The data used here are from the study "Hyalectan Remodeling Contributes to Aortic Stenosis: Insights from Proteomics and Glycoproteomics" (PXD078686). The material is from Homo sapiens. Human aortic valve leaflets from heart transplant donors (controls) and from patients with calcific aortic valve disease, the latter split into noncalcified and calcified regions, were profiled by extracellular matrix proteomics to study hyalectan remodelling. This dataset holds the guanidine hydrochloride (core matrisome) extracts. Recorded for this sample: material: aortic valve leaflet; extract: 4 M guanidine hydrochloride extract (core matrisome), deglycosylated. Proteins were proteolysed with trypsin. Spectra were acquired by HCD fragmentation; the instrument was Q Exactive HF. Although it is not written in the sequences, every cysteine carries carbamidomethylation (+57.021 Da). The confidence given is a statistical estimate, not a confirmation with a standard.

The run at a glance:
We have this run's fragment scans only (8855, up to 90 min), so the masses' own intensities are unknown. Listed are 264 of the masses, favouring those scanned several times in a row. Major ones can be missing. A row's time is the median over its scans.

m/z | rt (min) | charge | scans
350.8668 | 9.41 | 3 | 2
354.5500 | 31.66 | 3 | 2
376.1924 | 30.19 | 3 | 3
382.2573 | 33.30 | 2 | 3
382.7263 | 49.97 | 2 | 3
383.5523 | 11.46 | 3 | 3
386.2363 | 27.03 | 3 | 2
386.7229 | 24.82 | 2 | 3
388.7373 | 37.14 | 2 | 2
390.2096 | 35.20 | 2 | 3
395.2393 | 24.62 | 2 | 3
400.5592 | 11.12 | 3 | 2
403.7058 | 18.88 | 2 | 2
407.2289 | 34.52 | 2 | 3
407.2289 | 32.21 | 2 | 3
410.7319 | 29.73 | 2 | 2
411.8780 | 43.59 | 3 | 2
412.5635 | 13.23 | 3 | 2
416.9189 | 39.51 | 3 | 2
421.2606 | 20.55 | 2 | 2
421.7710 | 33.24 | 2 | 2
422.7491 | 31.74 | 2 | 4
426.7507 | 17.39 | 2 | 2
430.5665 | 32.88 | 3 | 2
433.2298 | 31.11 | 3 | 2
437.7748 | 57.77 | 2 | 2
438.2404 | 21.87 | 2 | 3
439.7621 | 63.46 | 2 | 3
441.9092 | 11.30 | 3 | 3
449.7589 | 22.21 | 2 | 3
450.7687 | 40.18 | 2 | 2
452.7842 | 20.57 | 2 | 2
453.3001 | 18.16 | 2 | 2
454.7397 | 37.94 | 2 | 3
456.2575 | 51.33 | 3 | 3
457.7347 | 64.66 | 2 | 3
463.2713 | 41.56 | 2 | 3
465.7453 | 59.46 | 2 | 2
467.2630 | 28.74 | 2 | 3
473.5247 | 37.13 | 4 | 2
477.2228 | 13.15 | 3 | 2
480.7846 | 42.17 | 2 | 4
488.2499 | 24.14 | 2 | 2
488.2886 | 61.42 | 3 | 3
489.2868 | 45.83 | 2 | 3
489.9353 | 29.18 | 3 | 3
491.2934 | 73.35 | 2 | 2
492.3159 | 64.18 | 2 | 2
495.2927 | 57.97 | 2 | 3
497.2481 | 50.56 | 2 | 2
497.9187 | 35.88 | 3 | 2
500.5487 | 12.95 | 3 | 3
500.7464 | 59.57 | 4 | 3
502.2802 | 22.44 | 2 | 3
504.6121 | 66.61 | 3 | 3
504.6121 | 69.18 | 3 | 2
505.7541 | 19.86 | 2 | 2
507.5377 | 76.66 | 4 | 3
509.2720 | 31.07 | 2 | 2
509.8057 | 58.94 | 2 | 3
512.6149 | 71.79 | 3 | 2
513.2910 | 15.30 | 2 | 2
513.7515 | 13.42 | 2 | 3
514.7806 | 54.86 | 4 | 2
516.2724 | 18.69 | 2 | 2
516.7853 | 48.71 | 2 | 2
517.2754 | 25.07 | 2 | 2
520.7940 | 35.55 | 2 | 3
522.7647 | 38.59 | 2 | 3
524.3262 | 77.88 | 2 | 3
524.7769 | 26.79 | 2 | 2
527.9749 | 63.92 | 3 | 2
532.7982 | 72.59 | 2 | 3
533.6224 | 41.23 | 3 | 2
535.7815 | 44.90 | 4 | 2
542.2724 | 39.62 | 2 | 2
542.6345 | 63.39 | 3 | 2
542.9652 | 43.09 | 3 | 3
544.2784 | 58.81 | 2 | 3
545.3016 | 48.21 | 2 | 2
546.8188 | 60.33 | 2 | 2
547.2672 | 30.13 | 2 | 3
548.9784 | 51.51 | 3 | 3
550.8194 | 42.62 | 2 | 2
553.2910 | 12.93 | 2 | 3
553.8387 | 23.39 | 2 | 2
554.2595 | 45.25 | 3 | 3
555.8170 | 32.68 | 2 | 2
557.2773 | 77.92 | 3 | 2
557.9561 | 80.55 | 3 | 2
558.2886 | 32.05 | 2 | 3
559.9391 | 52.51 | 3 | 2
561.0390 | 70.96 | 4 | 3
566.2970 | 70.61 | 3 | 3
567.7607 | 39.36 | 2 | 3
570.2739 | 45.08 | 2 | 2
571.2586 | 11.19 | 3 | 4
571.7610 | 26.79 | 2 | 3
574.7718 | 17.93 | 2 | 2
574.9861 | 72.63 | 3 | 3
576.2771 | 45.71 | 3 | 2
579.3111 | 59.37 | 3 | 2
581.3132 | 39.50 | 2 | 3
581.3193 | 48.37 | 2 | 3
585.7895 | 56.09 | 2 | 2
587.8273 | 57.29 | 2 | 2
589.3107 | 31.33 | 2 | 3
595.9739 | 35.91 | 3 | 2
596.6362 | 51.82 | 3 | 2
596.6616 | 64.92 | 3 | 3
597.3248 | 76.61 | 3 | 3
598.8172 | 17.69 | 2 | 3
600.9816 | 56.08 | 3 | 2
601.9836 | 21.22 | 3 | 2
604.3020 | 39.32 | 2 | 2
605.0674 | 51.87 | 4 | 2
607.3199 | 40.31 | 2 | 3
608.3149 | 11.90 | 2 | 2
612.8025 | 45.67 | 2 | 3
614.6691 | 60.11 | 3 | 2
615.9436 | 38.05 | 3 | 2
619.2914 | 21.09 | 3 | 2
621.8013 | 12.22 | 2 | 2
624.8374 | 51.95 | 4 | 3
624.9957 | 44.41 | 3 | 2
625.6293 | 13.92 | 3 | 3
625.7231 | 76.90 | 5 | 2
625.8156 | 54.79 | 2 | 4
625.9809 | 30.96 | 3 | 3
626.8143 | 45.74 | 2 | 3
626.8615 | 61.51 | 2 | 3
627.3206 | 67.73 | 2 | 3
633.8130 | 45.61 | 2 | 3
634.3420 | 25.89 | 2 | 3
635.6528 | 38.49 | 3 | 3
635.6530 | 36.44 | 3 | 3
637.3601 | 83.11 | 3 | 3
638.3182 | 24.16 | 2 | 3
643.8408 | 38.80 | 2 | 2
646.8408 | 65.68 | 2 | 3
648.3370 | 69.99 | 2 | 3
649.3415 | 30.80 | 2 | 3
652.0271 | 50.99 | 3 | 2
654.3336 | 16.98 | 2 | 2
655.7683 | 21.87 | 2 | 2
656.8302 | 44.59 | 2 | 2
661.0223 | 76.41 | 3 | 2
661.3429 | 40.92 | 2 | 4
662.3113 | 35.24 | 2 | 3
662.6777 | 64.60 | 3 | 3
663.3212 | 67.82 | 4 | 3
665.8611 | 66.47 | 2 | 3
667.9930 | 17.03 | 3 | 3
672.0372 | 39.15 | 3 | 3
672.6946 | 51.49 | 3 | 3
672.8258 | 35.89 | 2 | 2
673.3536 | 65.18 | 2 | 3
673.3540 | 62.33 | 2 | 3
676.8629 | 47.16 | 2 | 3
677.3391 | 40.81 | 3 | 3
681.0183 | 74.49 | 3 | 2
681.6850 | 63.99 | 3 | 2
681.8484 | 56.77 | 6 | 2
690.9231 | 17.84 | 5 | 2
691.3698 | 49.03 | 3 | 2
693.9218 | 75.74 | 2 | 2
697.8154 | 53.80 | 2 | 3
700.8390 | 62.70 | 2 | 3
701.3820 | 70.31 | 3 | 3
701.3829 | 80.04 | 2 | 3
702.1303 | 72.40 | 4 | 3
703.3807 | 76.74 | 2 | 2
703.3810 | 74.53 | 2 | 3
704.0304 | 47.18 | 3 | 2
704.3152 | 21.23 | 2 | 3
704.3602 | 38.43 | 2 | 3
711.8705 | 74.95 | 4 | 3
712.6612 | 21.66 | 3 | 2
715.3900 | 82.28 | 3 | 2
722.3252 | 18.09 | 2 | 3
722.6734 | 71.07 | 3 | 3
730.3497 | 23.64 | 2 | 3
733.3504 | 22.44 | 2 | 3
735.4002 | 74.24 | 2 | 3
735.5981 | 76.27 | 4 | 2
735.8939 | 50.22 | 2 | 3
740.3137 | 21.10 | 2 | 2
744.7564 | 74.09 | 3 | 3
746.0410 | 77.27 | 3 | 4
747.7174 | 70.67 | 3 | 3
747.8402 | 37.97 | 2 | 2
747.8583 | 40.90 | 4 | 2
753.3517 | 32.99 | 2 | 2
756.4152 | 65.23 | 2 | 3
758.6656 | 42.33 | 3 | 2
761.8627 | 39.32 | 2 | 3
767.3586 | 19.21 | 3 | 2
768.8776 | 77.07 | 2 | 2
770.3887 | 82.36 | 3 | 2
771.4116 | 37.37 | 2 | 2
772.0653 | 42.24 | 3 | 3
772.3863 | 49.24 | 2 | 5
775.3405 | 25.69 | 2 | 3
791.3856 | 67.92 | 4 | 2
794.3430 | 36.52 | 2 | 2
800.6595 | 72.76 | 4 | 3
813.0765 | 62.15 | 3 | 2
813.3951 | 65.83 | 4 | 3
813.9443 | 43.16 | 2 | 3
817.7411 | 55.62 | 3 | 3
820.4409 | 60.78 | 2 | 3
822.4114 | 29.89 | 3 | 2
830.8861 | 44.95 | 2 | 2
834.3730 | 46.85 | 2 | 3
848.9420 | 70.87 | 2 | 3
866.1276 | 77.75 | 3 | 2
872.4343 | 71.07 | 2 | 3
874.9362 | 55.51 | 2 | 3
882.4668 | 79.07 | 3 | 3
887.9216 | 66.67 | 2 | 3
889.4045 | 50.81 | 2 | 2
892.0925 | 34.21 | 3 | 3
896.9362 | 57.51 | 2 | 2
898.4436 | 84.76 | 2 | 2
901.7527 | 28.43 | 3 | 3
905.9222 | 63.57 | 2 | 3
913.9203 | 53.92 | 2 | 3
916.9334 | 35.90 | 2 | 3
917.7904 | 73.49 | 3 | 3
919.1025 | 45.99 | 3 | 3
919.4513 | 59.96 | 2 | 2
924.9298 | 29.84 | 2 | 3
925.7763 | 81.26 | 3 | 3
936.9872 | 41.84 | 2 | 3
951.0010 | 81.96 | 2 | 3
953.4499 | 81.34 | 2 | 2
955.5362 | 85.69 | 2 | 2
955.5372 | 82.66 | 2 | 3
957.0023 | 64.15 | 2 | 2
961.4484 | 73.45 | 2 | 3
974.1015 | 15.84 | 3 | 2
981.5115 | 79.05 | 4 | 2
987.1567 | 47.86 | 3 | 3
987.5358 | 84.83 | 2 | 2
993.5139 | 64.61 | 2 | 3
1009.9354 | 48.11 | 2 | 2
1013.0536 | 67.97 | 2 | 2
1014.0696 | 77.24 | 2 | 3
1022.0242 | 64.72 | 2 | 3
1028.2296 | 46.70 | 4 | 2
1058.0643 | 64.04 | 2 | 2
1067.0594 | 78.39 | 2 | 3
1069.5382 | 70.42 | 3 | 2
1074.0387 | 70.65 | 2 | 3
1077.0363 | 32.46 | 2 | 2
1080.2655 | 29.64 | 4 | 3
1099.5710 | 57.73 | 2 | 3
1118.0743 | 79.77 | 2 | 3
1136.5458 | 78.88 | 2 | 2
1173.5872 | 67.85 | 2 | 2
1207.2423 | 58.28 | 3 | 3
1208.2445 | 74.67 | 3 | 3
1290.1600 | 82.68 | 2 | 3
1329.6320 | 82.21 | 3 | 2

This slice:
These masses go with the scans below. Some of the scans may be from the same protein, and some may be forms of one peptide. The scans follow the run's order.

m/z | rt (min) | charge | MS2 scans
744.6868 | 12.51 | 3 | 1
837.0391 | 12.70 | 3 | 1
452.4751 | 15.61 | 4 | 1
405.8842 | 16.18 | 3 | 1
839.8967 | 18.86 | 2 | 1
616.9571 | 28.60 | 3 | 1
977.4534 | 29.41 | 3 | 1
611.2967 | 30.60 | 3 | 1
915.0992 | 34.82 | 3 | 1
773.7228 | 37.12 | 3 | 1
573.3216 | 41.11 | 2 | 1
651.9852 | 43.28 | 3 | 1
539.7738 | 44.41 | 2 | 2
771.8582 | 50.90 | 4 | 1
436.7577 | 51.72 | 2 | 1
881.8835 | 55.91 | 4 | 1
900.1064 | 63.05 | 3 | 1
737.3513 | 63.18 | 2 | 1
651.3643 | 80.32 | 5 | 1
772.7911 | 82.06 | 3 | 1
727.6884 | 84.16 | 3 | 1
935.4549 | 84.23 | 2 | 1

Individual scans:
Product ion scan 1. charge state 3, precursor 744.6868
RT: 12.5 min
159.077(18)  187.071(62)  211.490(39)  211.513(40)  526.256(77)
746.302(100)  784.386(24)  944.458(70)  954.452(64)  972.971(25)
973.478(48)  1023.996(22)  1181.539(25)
Rank 1: GETGPAGRP[Oxidation]GEVGPP[Oxidation]GP[Oxidation]P[Oxidation]GPAGEK
P(correct): 0.15
Other possibilities: GETGPAGRP[Oxidation]GEVGPP[Oxidation]GPP[Oxidation]GP[Oxidation]AGEK 0.15
The doubt is over which residue is modified.
Source protein: Collagen alpha-1(I) chain (COL1A1, P02452), if the peptide is right
Marked peaks under the best match:
a2 159.08
b2 187.07
y11^2 526.26
y8 784.39
y20^2 944.46
y10 954.45
y21^2 972.97
y21^2+i 973.48
b13 1181.54

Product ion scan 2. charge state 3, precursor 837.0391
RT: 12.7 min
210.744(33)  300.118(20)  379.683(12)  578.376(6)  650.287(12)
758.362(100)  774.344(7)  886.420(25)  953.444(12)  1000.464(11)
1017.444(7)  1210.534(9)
Rank 1: GDAGPAGP[Oxidation]KGEP[Oxidation]GSP[Oxidation]GENGAP[Oxidation]GQMGPR
P(correct): 0.15
Other possibilities: GDAGP[Oxidation]AGPKGEP[Oxidation]GSP[Oxidation]GENGAP[Oxidation]GQMGPR 0.15
The doubt is over which residue is modified.
Source protein: Collagen alpha-1(I) chain (COL1A1, P02452), if the peptide is right
Marked peaks under the best match:
int GEP[Oxidation] 300.12
y7^2 379.68
y13^2 650.29
y7 758.36
y9 886.42
y10 1000.46
b14 1210.53

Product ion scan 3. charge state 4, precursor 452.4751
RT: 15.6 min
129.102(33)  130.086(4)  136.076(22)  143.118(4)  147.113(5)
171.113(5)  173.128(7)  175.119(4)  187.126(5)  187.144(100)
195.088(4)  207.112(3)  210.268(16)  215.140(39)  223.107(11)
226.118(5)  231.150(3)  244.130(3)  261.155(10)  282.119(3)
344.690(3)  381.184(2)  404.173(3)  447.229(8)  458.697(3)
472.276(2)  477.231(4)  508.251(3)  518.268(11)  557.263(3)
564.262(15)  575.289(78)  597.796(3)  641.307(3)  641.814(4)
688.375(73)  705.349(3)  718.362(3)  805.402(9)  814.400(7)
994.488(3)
Rank 1: KFSYSSGHVHLSSENK
P(correct): 0.90
Source protein: Complement C5 (C5, P01031)
Marked peaks:
y1-H2O 129.10
y1-NH3 130.09
Y immonium 136.08
y1 147.11
y2-NH3 244.13
y2 261.16
y4 477.23
b4-H2O 508.25
b10-NH3^2 557.26
y5 564.26
y11^2 597.80
y12^2 641.31
y12^2+i 641.81
y7 814.40

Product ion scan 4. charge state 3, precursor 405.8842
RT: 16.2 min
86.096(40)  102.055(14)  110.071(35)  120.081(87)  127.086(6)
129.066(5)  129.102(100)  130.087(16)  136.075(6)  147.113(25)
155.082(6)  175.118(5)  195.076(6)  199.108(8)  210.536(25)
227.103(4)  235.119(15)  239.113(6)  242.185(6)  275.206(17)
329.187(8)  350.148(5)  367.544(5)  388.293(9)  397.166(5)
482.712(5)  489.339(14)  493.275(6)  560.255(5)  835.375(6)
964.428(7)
Rank 1: DPHTEFTLKK
P(correct): 0.99
Source protein: Collagen alpha-1(XII) chain (COL12A1, Q99715)
Marked peaks:
L/I immonium 86.10
E immonium 102.06
H immonium 110.07
F immonium 120.08
y1-H2O 129.10
y1-NH3 130.09
y1 147.11
b2-H2O 195.08
int PH 235.12
int HT 239.11
int LK 242.19
y2 275.21
b3 350.15
y9^3 367.54
y3 388.29
y4 489.34
y8-H2O^2 493.28

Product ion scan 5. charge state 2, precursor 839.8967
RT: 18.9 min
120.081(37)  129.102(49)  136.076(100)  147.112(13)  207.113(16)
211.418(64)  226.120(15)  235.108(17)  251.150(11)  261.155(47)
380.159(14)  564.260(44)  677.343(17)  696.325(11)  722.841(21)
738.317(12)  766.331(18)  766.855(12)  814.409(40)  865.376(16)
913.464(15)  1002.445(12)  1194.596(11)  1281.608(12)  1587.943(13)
Against scan 3, the neutral mass is about 128.09 Da lighter. The peaks in common include that scan's y1, y2, y5 and y7.
Rank 1: FSYSSGHVHLSSENK
P(correct): 0.99
Source protein: Complement C5 (C5, P01031)
Marked peaks:
F immonium 120.08
y1-H2O 129.10
Y immonium 136.08
y1 147.11
a2 207.11
b2 235.11
int HL 251.15
y2 261.16
b3-H2O 380.16
y5 564.26
y6 677.34
y13^2 722.84
b14^2 766.86
y7 814.41
b8 865.38
y8 913.46
b9 1002.45
y11 1194.60
y12 1281.61

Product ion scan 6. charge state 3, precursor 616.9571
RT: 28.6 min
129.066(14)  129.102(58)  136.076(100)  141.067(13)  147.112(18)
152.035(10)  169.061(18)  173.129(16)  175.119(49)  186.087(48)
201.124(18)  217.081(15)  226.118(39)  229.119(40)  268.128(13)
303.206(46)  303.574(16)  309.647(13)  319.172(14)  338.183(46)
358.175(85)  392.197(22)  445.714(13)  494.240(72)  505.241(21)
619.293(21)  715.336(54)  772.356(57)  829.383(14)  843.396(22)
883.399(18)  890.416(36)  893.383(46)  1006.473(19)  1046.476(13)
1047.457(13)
Rank 1: GPP[Oxidation]GPM[Oxidation]GPP[Oxidation]GLAGPP[Oxidation]GESGR
P(correct): 0.10
Other possibilities: GPP[Oxidation]GP[Oxidation]MGPP[Oxidation]GLAGPP[Oxidation]GESGR 0.05; GPP[Oxidation]GPMGP[Oxidation]P[Oxidation]GLAGPP[Oxidation]GESGR 0.05; GP[Oxidation]P[Oxidation]GPMGPP[Oxidation]GLAGPP[Oxidation]GESGR 0.05
The doubt is over which residue is modified.
Source protein: Collagen alpha-1(I) chain (COL1A1, P02452), if the peptide is right
Marked peaks under the best match:
y1 175.12
int AGP 226.12
b3 268.13
y6^2 309.65
y3 319.17
y7^2 358.18
y5 505.24
y7 715.34
y8 772.36
b10-CH4SO 829.38
y9 843.40
b10 893.38
b11 1006.47

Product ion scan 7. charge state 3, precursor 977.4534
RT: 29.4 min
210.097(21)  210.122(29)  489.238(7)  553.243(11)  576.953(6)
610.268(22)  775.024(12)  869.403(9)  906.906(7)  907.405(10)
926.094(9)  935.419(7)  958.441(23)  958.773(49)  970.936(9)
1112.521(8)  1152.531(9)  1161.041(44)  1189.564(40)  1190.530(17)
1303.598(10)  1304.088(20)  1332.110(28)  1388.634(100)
Rank 1: GPP[Oxidation]GPMGPP[Oxidation]GLAGPP[Oxidation]GESGREGAP[Oxidation]GAEGSP[Oxidation]GR
P(correct): 0.35
Source protein: Collagen alpha-1(I) chain (COL1A1, P02452), if the peptide is right
Marked peaks:
y5 489.24
b6 553.24
b7 610.27
y19^2 906.91
y19^2+i 907.41
y30^3 926.09
y20^2 935.42
y31^3 958.44
y31^3+i 958.77
y21^2 970.94
y24^2 1112.52
y25-NH3^2 1152.53
y25^2 1161.04
y28^2 1303.60
y28^2+i 1304.09
y29^2 1332.11
y30^2 1388.63

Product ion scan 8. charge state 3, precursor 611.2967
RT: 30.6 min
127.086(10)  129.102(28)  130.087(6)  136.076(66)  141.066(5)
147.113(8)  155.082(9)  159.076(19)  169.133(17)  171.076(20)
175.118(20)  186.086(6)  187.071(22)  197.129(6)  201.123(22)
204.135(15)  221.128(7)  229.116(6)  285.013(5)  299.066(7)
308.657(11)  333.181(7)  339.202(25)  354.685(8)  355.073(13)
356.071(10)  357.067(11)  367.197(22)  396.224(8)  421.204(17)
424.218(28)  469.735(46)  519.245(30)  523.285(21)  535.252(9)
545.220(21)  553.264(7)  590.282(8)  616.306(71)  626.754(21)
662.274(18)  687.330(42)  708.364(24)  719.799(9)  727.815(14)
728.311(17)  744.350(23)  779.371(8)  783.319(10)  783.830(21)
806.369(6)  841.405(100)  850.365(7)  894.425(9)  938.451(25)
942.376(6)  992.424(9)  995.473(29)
Rank 1: TGGTTTDLFQCSKCKK
P(correct): 0.35
Source protein: Transcription elongation factor A protein 3 (TCEA3, O75764), if the peptide is right
Marked peaks:
y1-H2O 129.10
y1-NH3 130.09
b2-H2O 141.07
y1 147.11
b2 159.08
y7^2 469.74
b6 519.25
b9 894.43
y7 938.45

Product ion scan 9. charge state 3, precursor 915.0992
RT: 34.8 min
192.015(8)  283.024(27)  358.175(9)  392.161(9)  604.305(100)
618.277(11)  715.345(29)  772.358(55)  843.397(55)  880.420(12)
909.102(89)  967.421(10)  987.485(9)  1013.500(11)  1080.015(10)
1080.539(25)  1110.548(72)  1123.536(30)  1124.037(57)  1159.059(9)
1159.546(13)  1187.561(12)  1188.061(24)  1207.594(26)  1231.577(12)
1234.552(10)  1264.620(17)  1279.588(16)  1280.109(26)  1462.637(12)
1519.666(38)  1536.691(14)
Rank 1: QGPSGASGERGPP[Oxidation]GPMGPPGLAGPP[Oxidation]GESGR
P(correct): 0.35
Source protein: Collagen alpha-1(I) chain (COL1A1, P02452), if the peptide is right
Marked peaks:
y7^2 358.18
y13^2 604.31
y6 618.28
y7 715.35
y8 772.36
y9 843.40
y19^2 880.42
parent-H2O^3 909.10
b11-NH3 967.42
y11 1013.50
y23^2 1080.02
y12 1110.55
y24^2 1123.54
y24^2+i 1124.04
y25^2 1159.06
y26^2 1187.56
y26^2+i 1188.06
y13 1207.59
b14-NH3 1234.55
y14 1264.62
y28^2 1279.59
b16-NH3 1462.64
b17-NH3 1519.67
b17 1536.69

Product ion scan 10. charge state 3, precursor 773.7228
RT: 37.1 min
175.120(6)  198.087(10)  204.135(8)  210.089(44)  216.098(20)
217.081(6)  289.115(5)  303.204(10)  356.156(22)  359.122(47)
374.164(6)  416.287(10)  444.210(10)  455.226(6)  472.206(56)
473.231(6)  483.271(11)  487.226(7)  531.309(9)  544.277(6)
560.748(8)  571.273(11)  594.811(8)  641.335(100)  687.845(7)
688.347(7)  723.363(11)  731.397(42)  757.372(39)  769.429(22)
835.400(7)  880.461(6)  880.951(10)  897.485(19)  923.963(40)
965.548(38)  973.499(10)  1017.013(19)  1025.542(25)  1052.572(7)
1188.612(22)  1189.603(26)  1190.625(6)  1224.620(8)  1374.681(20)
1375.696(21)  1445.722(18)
Rank 1: ASQSVSSNLAWYQQKP[Oxidation]GQAPR
P(correct): 0.60
Other possibilities: ASQSVSSNLAWYQQKPGQAP[Oxidation]R 0.15
The doubt is over which residue is modified.
Source protein: Immunoglobulin kappa variable 3D-15 (IGKV3D-15, A0A087WSY6) (or a close relative), if the peptide is right
Marked peaks under the best match:
y1 175.12
int SQ-H2O 198.09
int SQ 216.10
int SSN 289.12
b4-H2O 356.16
b4 374.16
b5-H2O 455.23
b5 473.23
y10^2 594.81
y6 641.34
y11^2 687.85
y11^2+i 688.35
y12^2 723.36
y7 769.43
y15^2 880.46
y8 897.49
y16^2 923.96
y17^2 973.50
y18^2 1017.01
y9 1025.54
y10 1188.61
y11 1374.68
y11+i 1375.70
y12 1445.72

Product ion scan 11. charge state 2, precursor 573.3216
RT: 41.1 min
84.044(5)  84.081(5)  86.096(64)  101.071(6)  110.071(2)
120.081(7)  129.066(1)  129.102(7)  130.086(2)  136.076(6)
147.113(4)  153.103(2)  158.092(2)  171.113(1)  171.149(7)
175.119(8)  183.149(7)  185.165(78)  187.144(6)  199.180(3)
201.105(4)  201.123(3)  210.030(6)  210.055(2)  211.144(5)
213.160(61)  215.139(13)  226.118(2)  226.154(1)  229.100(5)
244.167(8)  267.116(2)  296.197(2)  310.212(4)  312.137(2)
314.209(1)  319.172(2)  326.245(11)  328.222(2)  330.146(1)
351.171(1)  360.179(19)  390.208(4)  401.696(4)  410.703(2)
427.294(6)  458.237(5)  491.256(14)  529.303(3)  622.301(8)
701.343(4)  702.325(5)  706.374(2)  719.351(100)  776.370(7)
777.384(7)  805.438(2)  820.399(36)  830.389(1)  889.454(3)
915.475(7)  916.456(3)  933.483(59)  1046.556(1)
Rank 1: VILTPMTAGSR
P(correct): 0.99
Source protein: Collagen alpha-1(XII) chain (COL12A1, Q99715)
Marked peaks:
L/I immonium 86.10
int AG-CO 101.07
int AG 129.07
y1-NH3 158.09
y1 175.12
a2 185.17
int LT-CO 187.14
int PM-CO 201.11
b2 213.16
int LT 215.14
int PM 229.10
int ILT-H2O 310.21
int TPM-H2O 312.14
y3 319.17
b3 326.25
int ILT 328.22
int TPM 330.15
y7-H2O^2 351.17
y7^2 360.18
y4 390.21
y8-H2O^2 401.70
y8^2 410.70
b4 427.29
y9-H2O^2 458.24
y5 491.26
y6 622.30
y7-H2O 701.34
y7-NH3 702.33
y7 719.35
y8 820.40
y9-H2O 915.48
y9-NH3 916.46
y9 933.48
y10 1046.56

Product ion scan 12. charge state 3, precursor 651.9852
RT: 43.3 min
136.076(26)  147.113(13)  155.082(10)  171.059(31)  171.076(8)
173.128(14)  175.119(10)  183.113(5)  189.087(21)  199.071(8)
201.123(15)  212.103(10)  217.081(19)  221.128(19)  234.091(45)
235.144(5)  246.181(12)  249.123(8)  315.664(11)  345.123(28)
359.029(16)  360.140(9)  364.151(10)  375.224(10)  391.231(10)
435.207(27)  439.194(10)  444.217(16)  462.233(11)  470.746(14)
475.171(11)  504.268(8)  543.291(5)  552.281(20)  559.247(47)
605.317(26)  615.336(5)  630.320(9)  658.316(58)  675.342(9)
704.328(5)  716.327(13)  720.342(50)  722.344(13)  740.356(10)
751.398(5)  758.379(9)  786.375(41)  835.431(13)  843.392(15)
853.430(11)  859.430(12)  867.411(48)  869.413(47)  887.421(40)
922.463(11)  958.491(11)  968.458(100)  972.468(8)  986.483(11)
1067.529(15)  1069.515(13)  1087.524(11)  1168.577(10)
Rank 1: DTRGEVQTVTFDTEEVK
P(correct): 0.99
Source protein: Collagen alpha-1(XII) chain (COL12A1, Q99715)
Marked peaks:
y1 147.11
int TV-CO 173.13
int TV-H2O 183.11
a2 189.09
b2-H2O 199.07
int TV 201.12
b2 217.08
int TF-CO 221.13
y2 246.18
int TF 249.12
int TEE 360.14
int TFD 364.15
y3 375.22
b8-H2O^2 435.21
b8^2 444.22
int DTEE 475.17
y4 504.27
b5 559.25
y5 605.32
a6 630.32
b6 658.32
y6 720.34
a7 758.38
b7 786.38
a8 859.43
y7 867.41
b8-H2O 869.41
b8 887.42
a9 958.49
y8 968.46
b9 986.48
y9 1067.53
y10 1168.58

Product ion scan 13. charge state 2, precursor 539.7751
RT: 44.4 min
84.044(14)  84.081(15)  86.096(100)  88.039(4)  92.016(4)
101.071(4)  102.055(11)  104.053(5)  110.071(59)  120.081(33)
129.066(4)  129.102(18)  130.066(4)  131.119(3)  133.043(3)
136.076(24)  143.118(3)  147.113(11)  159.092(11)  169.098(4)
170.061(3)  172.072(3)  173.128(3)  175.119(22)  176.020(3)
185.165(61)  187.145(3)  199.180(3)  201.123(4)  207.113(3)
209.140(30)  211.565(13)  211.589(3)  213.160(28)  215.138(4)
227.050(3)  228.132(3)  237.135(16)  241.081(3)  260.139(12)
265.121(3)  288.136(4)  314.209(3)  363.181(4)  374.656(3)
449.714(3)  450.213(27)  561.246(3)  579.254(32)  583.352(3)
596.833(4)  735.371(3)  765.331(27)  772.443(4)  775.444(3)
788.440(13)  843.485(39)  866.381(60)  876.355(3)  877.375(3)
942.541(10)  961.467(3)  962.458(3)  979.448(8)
Rank 1: VLTWESGMR
P(correct): 0.90
Source protein: Collagen alpha-1(XII) chain (COL12A1, Q99715)
Marked peaks:
E-H2O immonium 84.04
L/I immonium 86.10
E immonium 102.06
M immonium 104.05
W immonium 159.09
y1 175.12
a2 185.17
int LT-CO 187.15
b2 213.16
int LT 215.14
int TW-CO 260.14
int TW 288.14
b3 314.21
y3 363.18
y6-NH3^2 374.66
y4 450.21
y5-H2O 561.25
y5 579.25
y6 765.33
y7 866.38
y8-H2O 961.47

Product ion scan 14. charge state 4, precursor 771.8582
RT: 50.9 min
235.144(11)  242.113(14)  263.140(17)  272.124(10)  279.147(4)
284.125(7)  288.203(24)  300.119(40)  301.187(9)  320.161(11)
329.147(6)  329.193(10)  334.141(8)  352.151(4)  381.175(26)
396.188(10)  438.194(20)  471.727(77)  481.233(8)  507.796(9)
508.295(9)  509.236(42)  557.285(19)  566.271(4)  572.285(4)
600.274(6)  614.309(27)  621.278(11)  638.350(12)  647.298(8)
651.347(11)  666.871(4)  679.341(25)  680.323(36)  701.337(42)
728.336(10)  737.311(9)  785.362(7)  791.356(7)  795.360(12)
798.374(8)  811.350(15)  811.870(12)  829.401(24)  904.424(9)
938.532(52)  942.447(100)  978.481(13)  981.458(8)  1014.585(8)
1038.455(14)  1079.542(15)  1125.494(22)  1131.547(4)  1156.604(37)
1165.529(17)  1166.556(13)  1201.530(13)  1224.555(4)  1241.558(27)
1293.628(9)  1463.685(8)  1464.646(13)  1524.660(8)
Rank 1: GLP[Oxidation]GPP[Oxidation]GAP[Oxidation]GPQGFQGPPGEP[Oxidation]GEP[Oxidation]GASGPMGPR
P(correct): 0.35
Source protein: Collagen alpha-1(I) chain (COL1A1, P02452), if the peptide is right
Marked peaks:
int P[Oxidation]GA 242.11
y5^2 279.15
int PGE 284.13
int GEP[Oxidation] 300.12
int P[Oxidation]GAS 329.15
y3 329.19
int P[Oxidation]GPP[Oxidation] 381.18
int P[Oxidation]GPQ 396.19
y10^2 471.73
int P[Oxidation]GPP[Oxidation]GA 509.24
y5 557.29
int P[Oxidation]GPQGF 600.27
y6 614.31
y13^2 621.28
a8 651.35
b8 679.34
y7 701.34
y9 829.40
y10 942.45
b13 1131.55
y13 1241.56
b16 1463.69
y16 1524.66

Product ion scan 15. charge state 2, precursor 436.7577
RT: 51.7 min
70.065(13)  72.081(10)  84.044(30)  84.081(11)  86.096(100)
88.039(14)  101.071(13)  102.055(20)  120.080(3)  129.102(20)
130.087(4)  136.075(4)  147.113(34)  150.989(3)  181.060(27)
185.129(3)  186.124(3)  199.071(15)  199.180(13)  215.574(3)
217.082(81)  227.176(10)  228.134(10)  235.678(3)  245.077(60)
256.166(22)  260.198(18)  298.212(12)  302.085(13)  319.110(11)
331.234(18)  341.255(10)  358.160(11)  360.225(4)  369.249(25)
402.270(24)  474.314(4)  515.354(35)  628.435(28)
Rank 1: DELLAAIK
P(correct): 0.99
Source protein: Collagen alpha-1(XII) chain (COL12A1, Q99715)
Marked peaks:
E-H2O immonium 84.04
K-NH3 immonium 84.08
L/I immonium 86.10
a1 88.04
E immonium 102.06
y1-H2O 129.10
y1-NH3 130.09
y1 147.11
int LA 185.13
int LL-CO 199.18
a2 217.08
int LL 227.18
b2 245.08
int LAA 256.17
y2 260.20
int LLA 298.21
y3 331.23
b3 358.16
int LLAA 369.25
y4 402.27
y5 515.35
y6 628.44

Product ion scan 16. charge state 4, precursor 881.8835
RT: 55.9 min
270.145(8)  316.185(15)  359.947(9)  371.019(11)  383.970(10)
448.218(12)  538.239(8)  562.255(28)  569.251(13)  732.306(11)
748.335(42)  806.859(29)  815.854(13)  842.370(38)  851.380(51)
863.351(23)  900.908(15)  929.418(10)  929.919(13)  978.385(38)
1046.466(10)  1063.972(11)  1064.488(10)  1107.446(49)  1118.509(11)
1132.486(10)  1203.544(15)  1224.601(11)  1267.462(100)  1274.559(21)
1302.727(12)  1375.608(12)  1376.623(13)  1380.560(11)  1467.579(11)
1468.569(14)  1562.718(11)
Rank 1: no confident match

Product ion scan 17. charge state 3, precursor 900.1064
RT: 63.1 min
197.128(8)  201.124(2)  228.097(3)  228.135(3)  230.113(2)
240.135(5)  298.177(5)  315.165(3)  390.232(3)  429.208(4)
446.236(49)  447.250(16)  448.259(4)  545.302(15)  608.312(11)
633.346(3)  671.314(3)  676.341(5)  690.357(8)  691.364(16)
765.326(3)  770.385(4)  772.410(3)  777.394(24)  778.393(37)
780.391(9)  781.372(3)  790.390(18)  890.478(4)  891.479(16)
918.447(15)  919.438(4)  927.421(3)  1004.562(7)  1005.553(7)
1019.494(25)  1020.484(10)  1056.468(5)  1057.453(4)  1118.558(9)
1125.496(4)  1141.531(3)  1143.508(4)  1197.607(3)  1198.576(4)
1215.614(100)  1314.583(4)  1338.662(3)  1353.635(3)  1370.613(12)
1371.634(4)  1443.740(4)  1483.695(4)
Rank 1: EKFSDASYQSINIPVTQNMVPSSR
P(correct): 0.90
Source protein: Complement C5 (C5, P01031)
Marked peaks:
int PV 197.13
int SI 201.12
int IN 228.14
int TQ 230.11
b2-H2O 240.14
int PVT 298.18
int SIN 315.17
y4-NH3 429.21
y4 446.24
y5 545.30
y11^2 608.31
int PVTQNM 671.31
y6 676.34
y7 790.39
y8 918.45
y9 1019.49
b9 1056.47
y10 1118.56
b10-H2O 1125.50
b10 1143.51
y11-H2O 1197.61
y11-NH3 1198.58
y11 1215.61
b12 1370.61
b13 1483.70

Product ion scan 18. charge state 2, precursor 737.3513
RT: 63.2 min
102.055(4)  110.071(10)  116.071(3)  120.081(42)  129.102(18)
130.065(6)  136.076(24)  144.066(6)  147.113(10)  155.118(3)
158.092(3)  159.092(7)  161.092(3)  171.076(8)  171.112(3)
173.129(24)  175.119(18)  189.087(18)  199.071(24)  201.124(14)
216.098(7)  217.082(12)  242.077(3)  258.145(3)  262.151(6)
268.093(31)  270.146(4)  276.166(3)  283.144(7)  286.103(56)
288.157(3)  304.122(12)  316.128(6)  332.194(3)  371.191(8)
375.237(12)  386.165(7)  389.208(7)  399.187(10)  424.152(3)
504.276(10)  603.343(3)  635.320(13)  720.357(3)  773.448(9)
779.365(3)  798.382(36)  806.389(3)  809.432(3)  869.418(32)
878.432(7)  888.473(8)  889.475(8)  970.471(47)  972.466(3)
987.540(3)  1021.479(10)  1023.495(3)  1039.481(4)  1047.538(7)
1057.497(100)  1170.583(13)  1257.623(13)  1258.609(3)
Rank 1: DTSISTAYMELSR
P(correct): 0.99
Source protein: Immunoglobulin heavy variable 1-2 (IGHV1-2, P23083)
Marked peaks:
E immonium 102.06
Y immonium 136.08
y1-NH3 158.09
int SI-CO 173.13
y1 175.12
a2 189.09
b2-H2O 199.07
int SI 201.12
b2 217.08
y2 262.15
int SIS-H2O 270.15
b3-H2O 286.10
int SIS 288.16
y3 375.24
b4-H2O 399.19
int YME 424.15
y4 504.28
y5 635.32
y6 798.38
y7 869.42
y8 970.47
y9-H2O 1039.48
y9 1057.50
y10 1170.58
y11 1257.62

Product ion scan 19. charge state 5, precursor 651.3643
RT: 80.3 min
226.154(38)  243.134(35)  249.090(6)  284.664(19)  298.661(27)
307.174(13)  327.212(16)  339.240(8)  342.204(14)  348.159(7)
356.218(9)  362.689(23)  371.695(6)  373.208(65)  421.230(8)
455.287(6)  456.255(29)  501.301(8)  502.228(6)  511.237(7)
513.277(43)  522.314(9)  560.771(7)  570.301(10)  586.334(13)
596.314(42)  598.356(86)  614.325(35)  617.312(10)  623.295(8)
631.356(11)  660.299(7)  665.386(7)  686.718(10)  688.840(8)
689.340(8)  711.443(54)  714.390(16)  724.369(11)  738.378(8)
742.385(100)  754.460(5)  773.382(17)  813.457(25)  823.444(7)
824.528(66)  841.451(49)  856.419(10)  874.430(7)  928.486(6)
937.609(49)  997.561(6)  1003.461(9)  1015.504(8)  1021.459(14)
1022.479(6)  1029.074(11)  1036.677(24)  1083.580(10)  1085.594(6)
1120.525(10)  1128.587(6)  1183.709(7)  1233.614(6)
Rank 1: RVAEGTQVLELPFKGDDITM[Oxidation]VLILPKPEK
P(correct): 0.99
Source protein: Antithrombin-III (SERPINC1, P01008)
Marked peaks:
int PK 226.15
int LE 243.13
int TM[Oxidation] 249.09
b6-H2O^2 298.66
b3 327.21
int LPK 339.24
int VLE 342.20
int TM[Oxidation]V 348.16
y6^2 356.22
b7-H2O^2 362.69
b7^2 371.70
y3 373.21
b8^2 421.23
int VLEL 455.29
b4 456.26
y4 501.30
b5 513.28
a6 586.33
b6-H2O 596.31
y5 598.36
b6 614.33
int PFKGDD 660.30
y6 711.44
a7 714.39
b7-H2O 724.37
b7 742.39
b15^2 813.46
b8-H2O 823.44
y7 824.53
b8 841.45
b17^2 928.49
y8 937.61
y18^2 1029.07
y9 1036.68
b10 1083.58
y10 1183.71

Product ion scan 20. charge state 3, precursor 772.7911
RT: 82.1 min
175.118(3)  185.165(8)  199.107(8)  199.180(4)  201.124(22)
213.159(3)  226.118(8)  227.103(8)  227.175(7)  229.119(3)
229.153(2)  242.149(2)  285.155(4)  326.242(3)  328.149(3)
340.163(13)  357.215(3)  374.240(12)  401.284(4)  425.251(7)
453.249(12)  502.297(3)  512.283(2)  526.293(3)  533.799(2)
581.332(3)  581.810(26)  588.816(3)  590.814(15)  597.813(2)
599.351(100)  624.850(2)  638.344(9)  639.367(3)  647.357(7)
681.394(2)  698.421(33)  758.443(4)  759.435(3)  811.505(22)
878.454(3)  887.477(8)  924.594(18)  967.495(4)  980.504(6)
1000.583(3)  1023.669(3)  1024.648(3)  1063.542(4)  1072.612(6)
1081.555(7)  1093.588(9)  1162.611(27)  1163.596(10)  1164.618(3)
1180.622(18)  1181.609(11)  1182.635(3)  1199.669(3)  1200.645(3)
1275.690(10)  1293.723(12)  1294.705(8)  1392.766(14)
Rank 1: VGQLQLSHN[Deamidated]LSLVILVPQNLK as its M+2 isotope
P(correct): 0.70
Other possibilities: VGQLQLSHNLSLVILVPQNLK as its M+3 isotope 0.15
The extra dalton could be deamidation or an isotope peak.
Source protein: Plasma protease C1 inhibitor (SERPING1, P05155)
Marked peaks under the best match:
b3 285.16
int LVI 326.24
int PQN 340.16
y3-NH3 357.22
y3 374.24
int PQNL 453.25
y4 502.30
b5 526.29
y5 599.35
y6-NH3 681.39
y6 698.42
y7 811.51
y8 924.59
y9 1023.67

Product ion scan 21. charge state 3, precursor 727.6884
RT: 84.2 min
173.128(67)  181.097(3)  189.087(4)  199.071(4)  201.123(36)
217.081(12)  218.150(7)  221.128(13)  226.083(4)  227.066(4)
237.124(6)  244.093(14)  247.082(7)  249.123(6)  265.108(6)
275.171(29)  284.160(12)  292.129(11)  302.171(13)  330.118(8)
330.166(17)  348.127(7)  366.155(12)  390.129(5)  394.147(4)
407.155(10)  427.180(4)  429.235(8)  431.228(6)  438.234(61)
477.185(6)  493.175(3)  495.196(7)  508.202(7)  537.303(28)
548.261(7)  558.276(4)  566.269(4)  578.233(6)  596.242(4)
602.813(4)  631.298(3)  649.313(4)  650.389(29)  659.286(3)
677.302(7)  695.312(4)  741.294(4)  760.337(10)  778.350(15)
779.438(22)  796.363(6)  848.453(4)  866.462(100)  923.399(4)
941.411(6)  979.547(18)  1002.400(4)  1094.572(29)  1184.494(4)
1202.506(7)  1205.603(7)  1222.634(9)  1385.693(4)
Rank 1: SLTFN[Deamidated]ETYQDISELVYGAK as its M+2 isotope
P(correct): 0.80
Other possibilities: SLTFNETYQDISELVYGAK as its M+3 isotope 0.10
The extra dalton could be deamidation or an isotope peak.
Source protein: Antithrombin-III (SERPINC1, P01008)
Marked peaks under the best match:
a2 173.13
int SE-CO 189.09
int SE-H2O 199.07
b2 201.12
int SE 217.08
y2 218.15
int TF-CO 221.13
int QD 244.09
int TF 249.12
y3 275.17
b3-H2O 284.16
int YQ 292.13
b3 302.17
int ISE 330.17
int YQD 407.16
int SELV 429.24
b4-H2O 431.23
y4 438.23
int TYQD 508.20
y5 537.30
y11-H2O^2 602.81
y6 650.39
y8-H2O 848.45
y8 866.46
y9 979.55
y10 1094.57
y11-NH3 1205.60
y11 1222.63
y12 1385.69

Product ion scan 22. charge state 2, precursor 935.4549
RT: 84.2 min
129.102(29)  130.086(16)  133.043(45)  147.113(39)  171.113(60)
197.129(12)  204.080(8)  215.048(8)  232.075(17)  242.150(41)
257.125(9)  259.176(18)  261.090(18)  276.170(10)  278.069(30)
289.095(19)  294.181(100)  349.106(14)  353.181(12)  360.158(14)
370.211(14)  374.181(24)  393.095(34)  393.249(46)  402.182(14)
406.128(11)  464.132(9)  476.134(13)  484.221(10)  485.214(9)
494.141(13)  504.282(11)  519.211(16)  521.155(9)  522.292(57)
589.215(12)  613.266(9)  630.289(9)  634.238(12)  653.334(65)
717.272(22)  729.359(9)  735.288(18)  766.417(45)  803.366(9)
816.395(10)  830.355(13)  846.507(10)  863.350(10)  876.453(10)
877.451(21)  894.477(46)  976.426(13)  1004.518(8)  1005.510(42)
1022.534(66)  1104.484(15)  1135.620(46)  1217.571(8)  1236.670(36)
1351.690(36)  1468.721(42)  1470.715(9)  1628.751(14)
Rank 1: LGACN[Deamidated]DTLQQLMEVFK as its M+2 isotope
P(correct): 0.75
Other possibilities: LGACNDTLQQLMEVFK as its M+3 isotope 0.15
The extra dalton could be deamidation or an isotope peak.
Source protein: Antithrombin-III (SERPINC1, P01008)
Marked peaks under the best match:
y1-H2O 129.10
y1-NH3 130.09
C(cam) immonium 133.04
y1 147.11
b2 171.11
int AC-CO 204.08
int AC 232.08
b3 242.15
int QQ 257.13
int ME 261.09
y2-H2O 276.17
int GAC 289.10
y2 294.18
int MEV 360.16
int LQQ 370.21
y3 393.25
b4 402.18
y4-H2O 504.28
y4 522.29
y5 653.33
y6 766.42
y7-NH3 877.45
y7 894.48
y8-H2O 1004.52
y8-NH3 1005.51
y8 1022.53
y9 1135.62
y10 1236.67
y11 1351.69

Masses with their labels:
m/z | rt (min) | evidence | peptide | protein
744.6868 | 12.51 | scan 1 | GETGPAGRP[Oxidation]GEVGPP[Oxidation]GP[Oxidation]P[Oxidation]GPAGEK (only a guess) | COL1A1, if the peptide is right
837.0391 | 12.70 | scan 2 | GDAGPAGP[Oxidation]KGEP[Oxidation]GSP[Oxidation]GENGAP[Oxidation]GQMGPR (only a guess) | COL1A1, if the peptide is right
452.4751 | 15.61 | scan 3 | KFSYSSGHVHLSSENK | C5
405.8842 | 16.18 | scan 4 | DPHTEFTLKK | COL12A1
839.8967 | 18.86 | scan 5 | FSYSSGHVHLSSENK | C5
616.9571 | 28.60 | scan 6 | GPP[Oxidation]GPM[Oxidation]GPP[Oxidation]GLAGPP[Oxidation]GESGR (only a guess) | COL1A1, if the peptide is right
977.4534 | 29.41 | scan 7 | GPP[Oxidation]GPMGPP[Oxidation]GLAGPP[Oxidation]GESGREGAP[Oxidation]GAEGSP[Oxidation]GR (only a guess) | COL1A1, if the peptide is right
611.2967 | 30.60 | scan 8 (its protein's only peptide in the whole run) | TGGTTTDLFQCSKCKK (only a guess) | TCEA3, if the peptide is right (rests on one peptide)
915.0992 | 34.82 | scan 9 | QGPSGASGERGPP[Oxidation]GPMGPPGLAGPP[Oxidation]GESGR (only a guess) | COL1A1, if the peptide is right
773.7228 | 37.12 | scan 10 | ASQSVSSNLAWYQQKP[Oxidation]GQAPR (uncertain) | IGKV3D-15 (or a close relative), if the peptide is right
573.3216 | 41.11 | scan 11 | VILTPMTAGSR | COL12A1
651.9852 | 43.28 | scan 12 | DTRGEVQTVTFDTEEVK | COL12A1
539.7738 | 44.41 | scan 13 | VLTWESGMR | COL12A1
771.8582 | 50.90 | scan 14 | GLP[Oxidation]GPP[Oxidation]GAP[Oxidation]GPQGFQGPPGEP[Oxidation]GEP[Oxidation]GASGPMGPR (only a guess) | COL1A1, if the peptide is right
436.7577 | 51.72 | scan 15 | DELLAAIK | COL12A1
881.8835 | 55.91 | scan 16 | unknown | -
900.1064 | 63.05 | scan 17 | EKFSDASYQSINIPVTQNMVPSSR | C5
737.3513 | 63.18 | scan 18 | DTSISTAYMELSR | IGHV1-2
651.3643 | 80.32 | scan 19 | RVAEGTQVLELPFKGDDITM[Oxidation]VLILPKPEK | SERPINC1
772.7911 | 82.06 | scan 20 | VGQLQLSHN[Deamidated]LSLVILVPQNLK as its M+2 isotope (uncertain) | SERPING1
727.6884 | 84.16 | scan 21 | SLTFN[Deamidated]ETYQDISELVYGAK as its M+2 isotope (uncertain) | SERPINC1
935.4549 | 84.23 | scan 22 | LGACN[Deamidated]DTLQQLMEVFK as its M+2 isotope (uncertain) | SERPINC1

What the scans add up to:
- Scans 3, 5 and 17: 3 peptides of Complement C5 (C5, P01031). These scans cover residues 63-78 and 516-539 of its 1676 residues.
- Scans 4, 11, 12, 13 and 15: 5 peptides of Collagen alpha-1(XII) chain (COL12A1, Q99715). These scans cover residues 201-208, 366-376, 487-496, 2414-2422 and 2625-2641 of its 3063 residues.
- Scans 19, 21 and 22: 3 peptides of Antithrombin-III (SERPINC1, P01008). These scans cover residues 124-139, 183-201 and 294-322 of its 464 residues.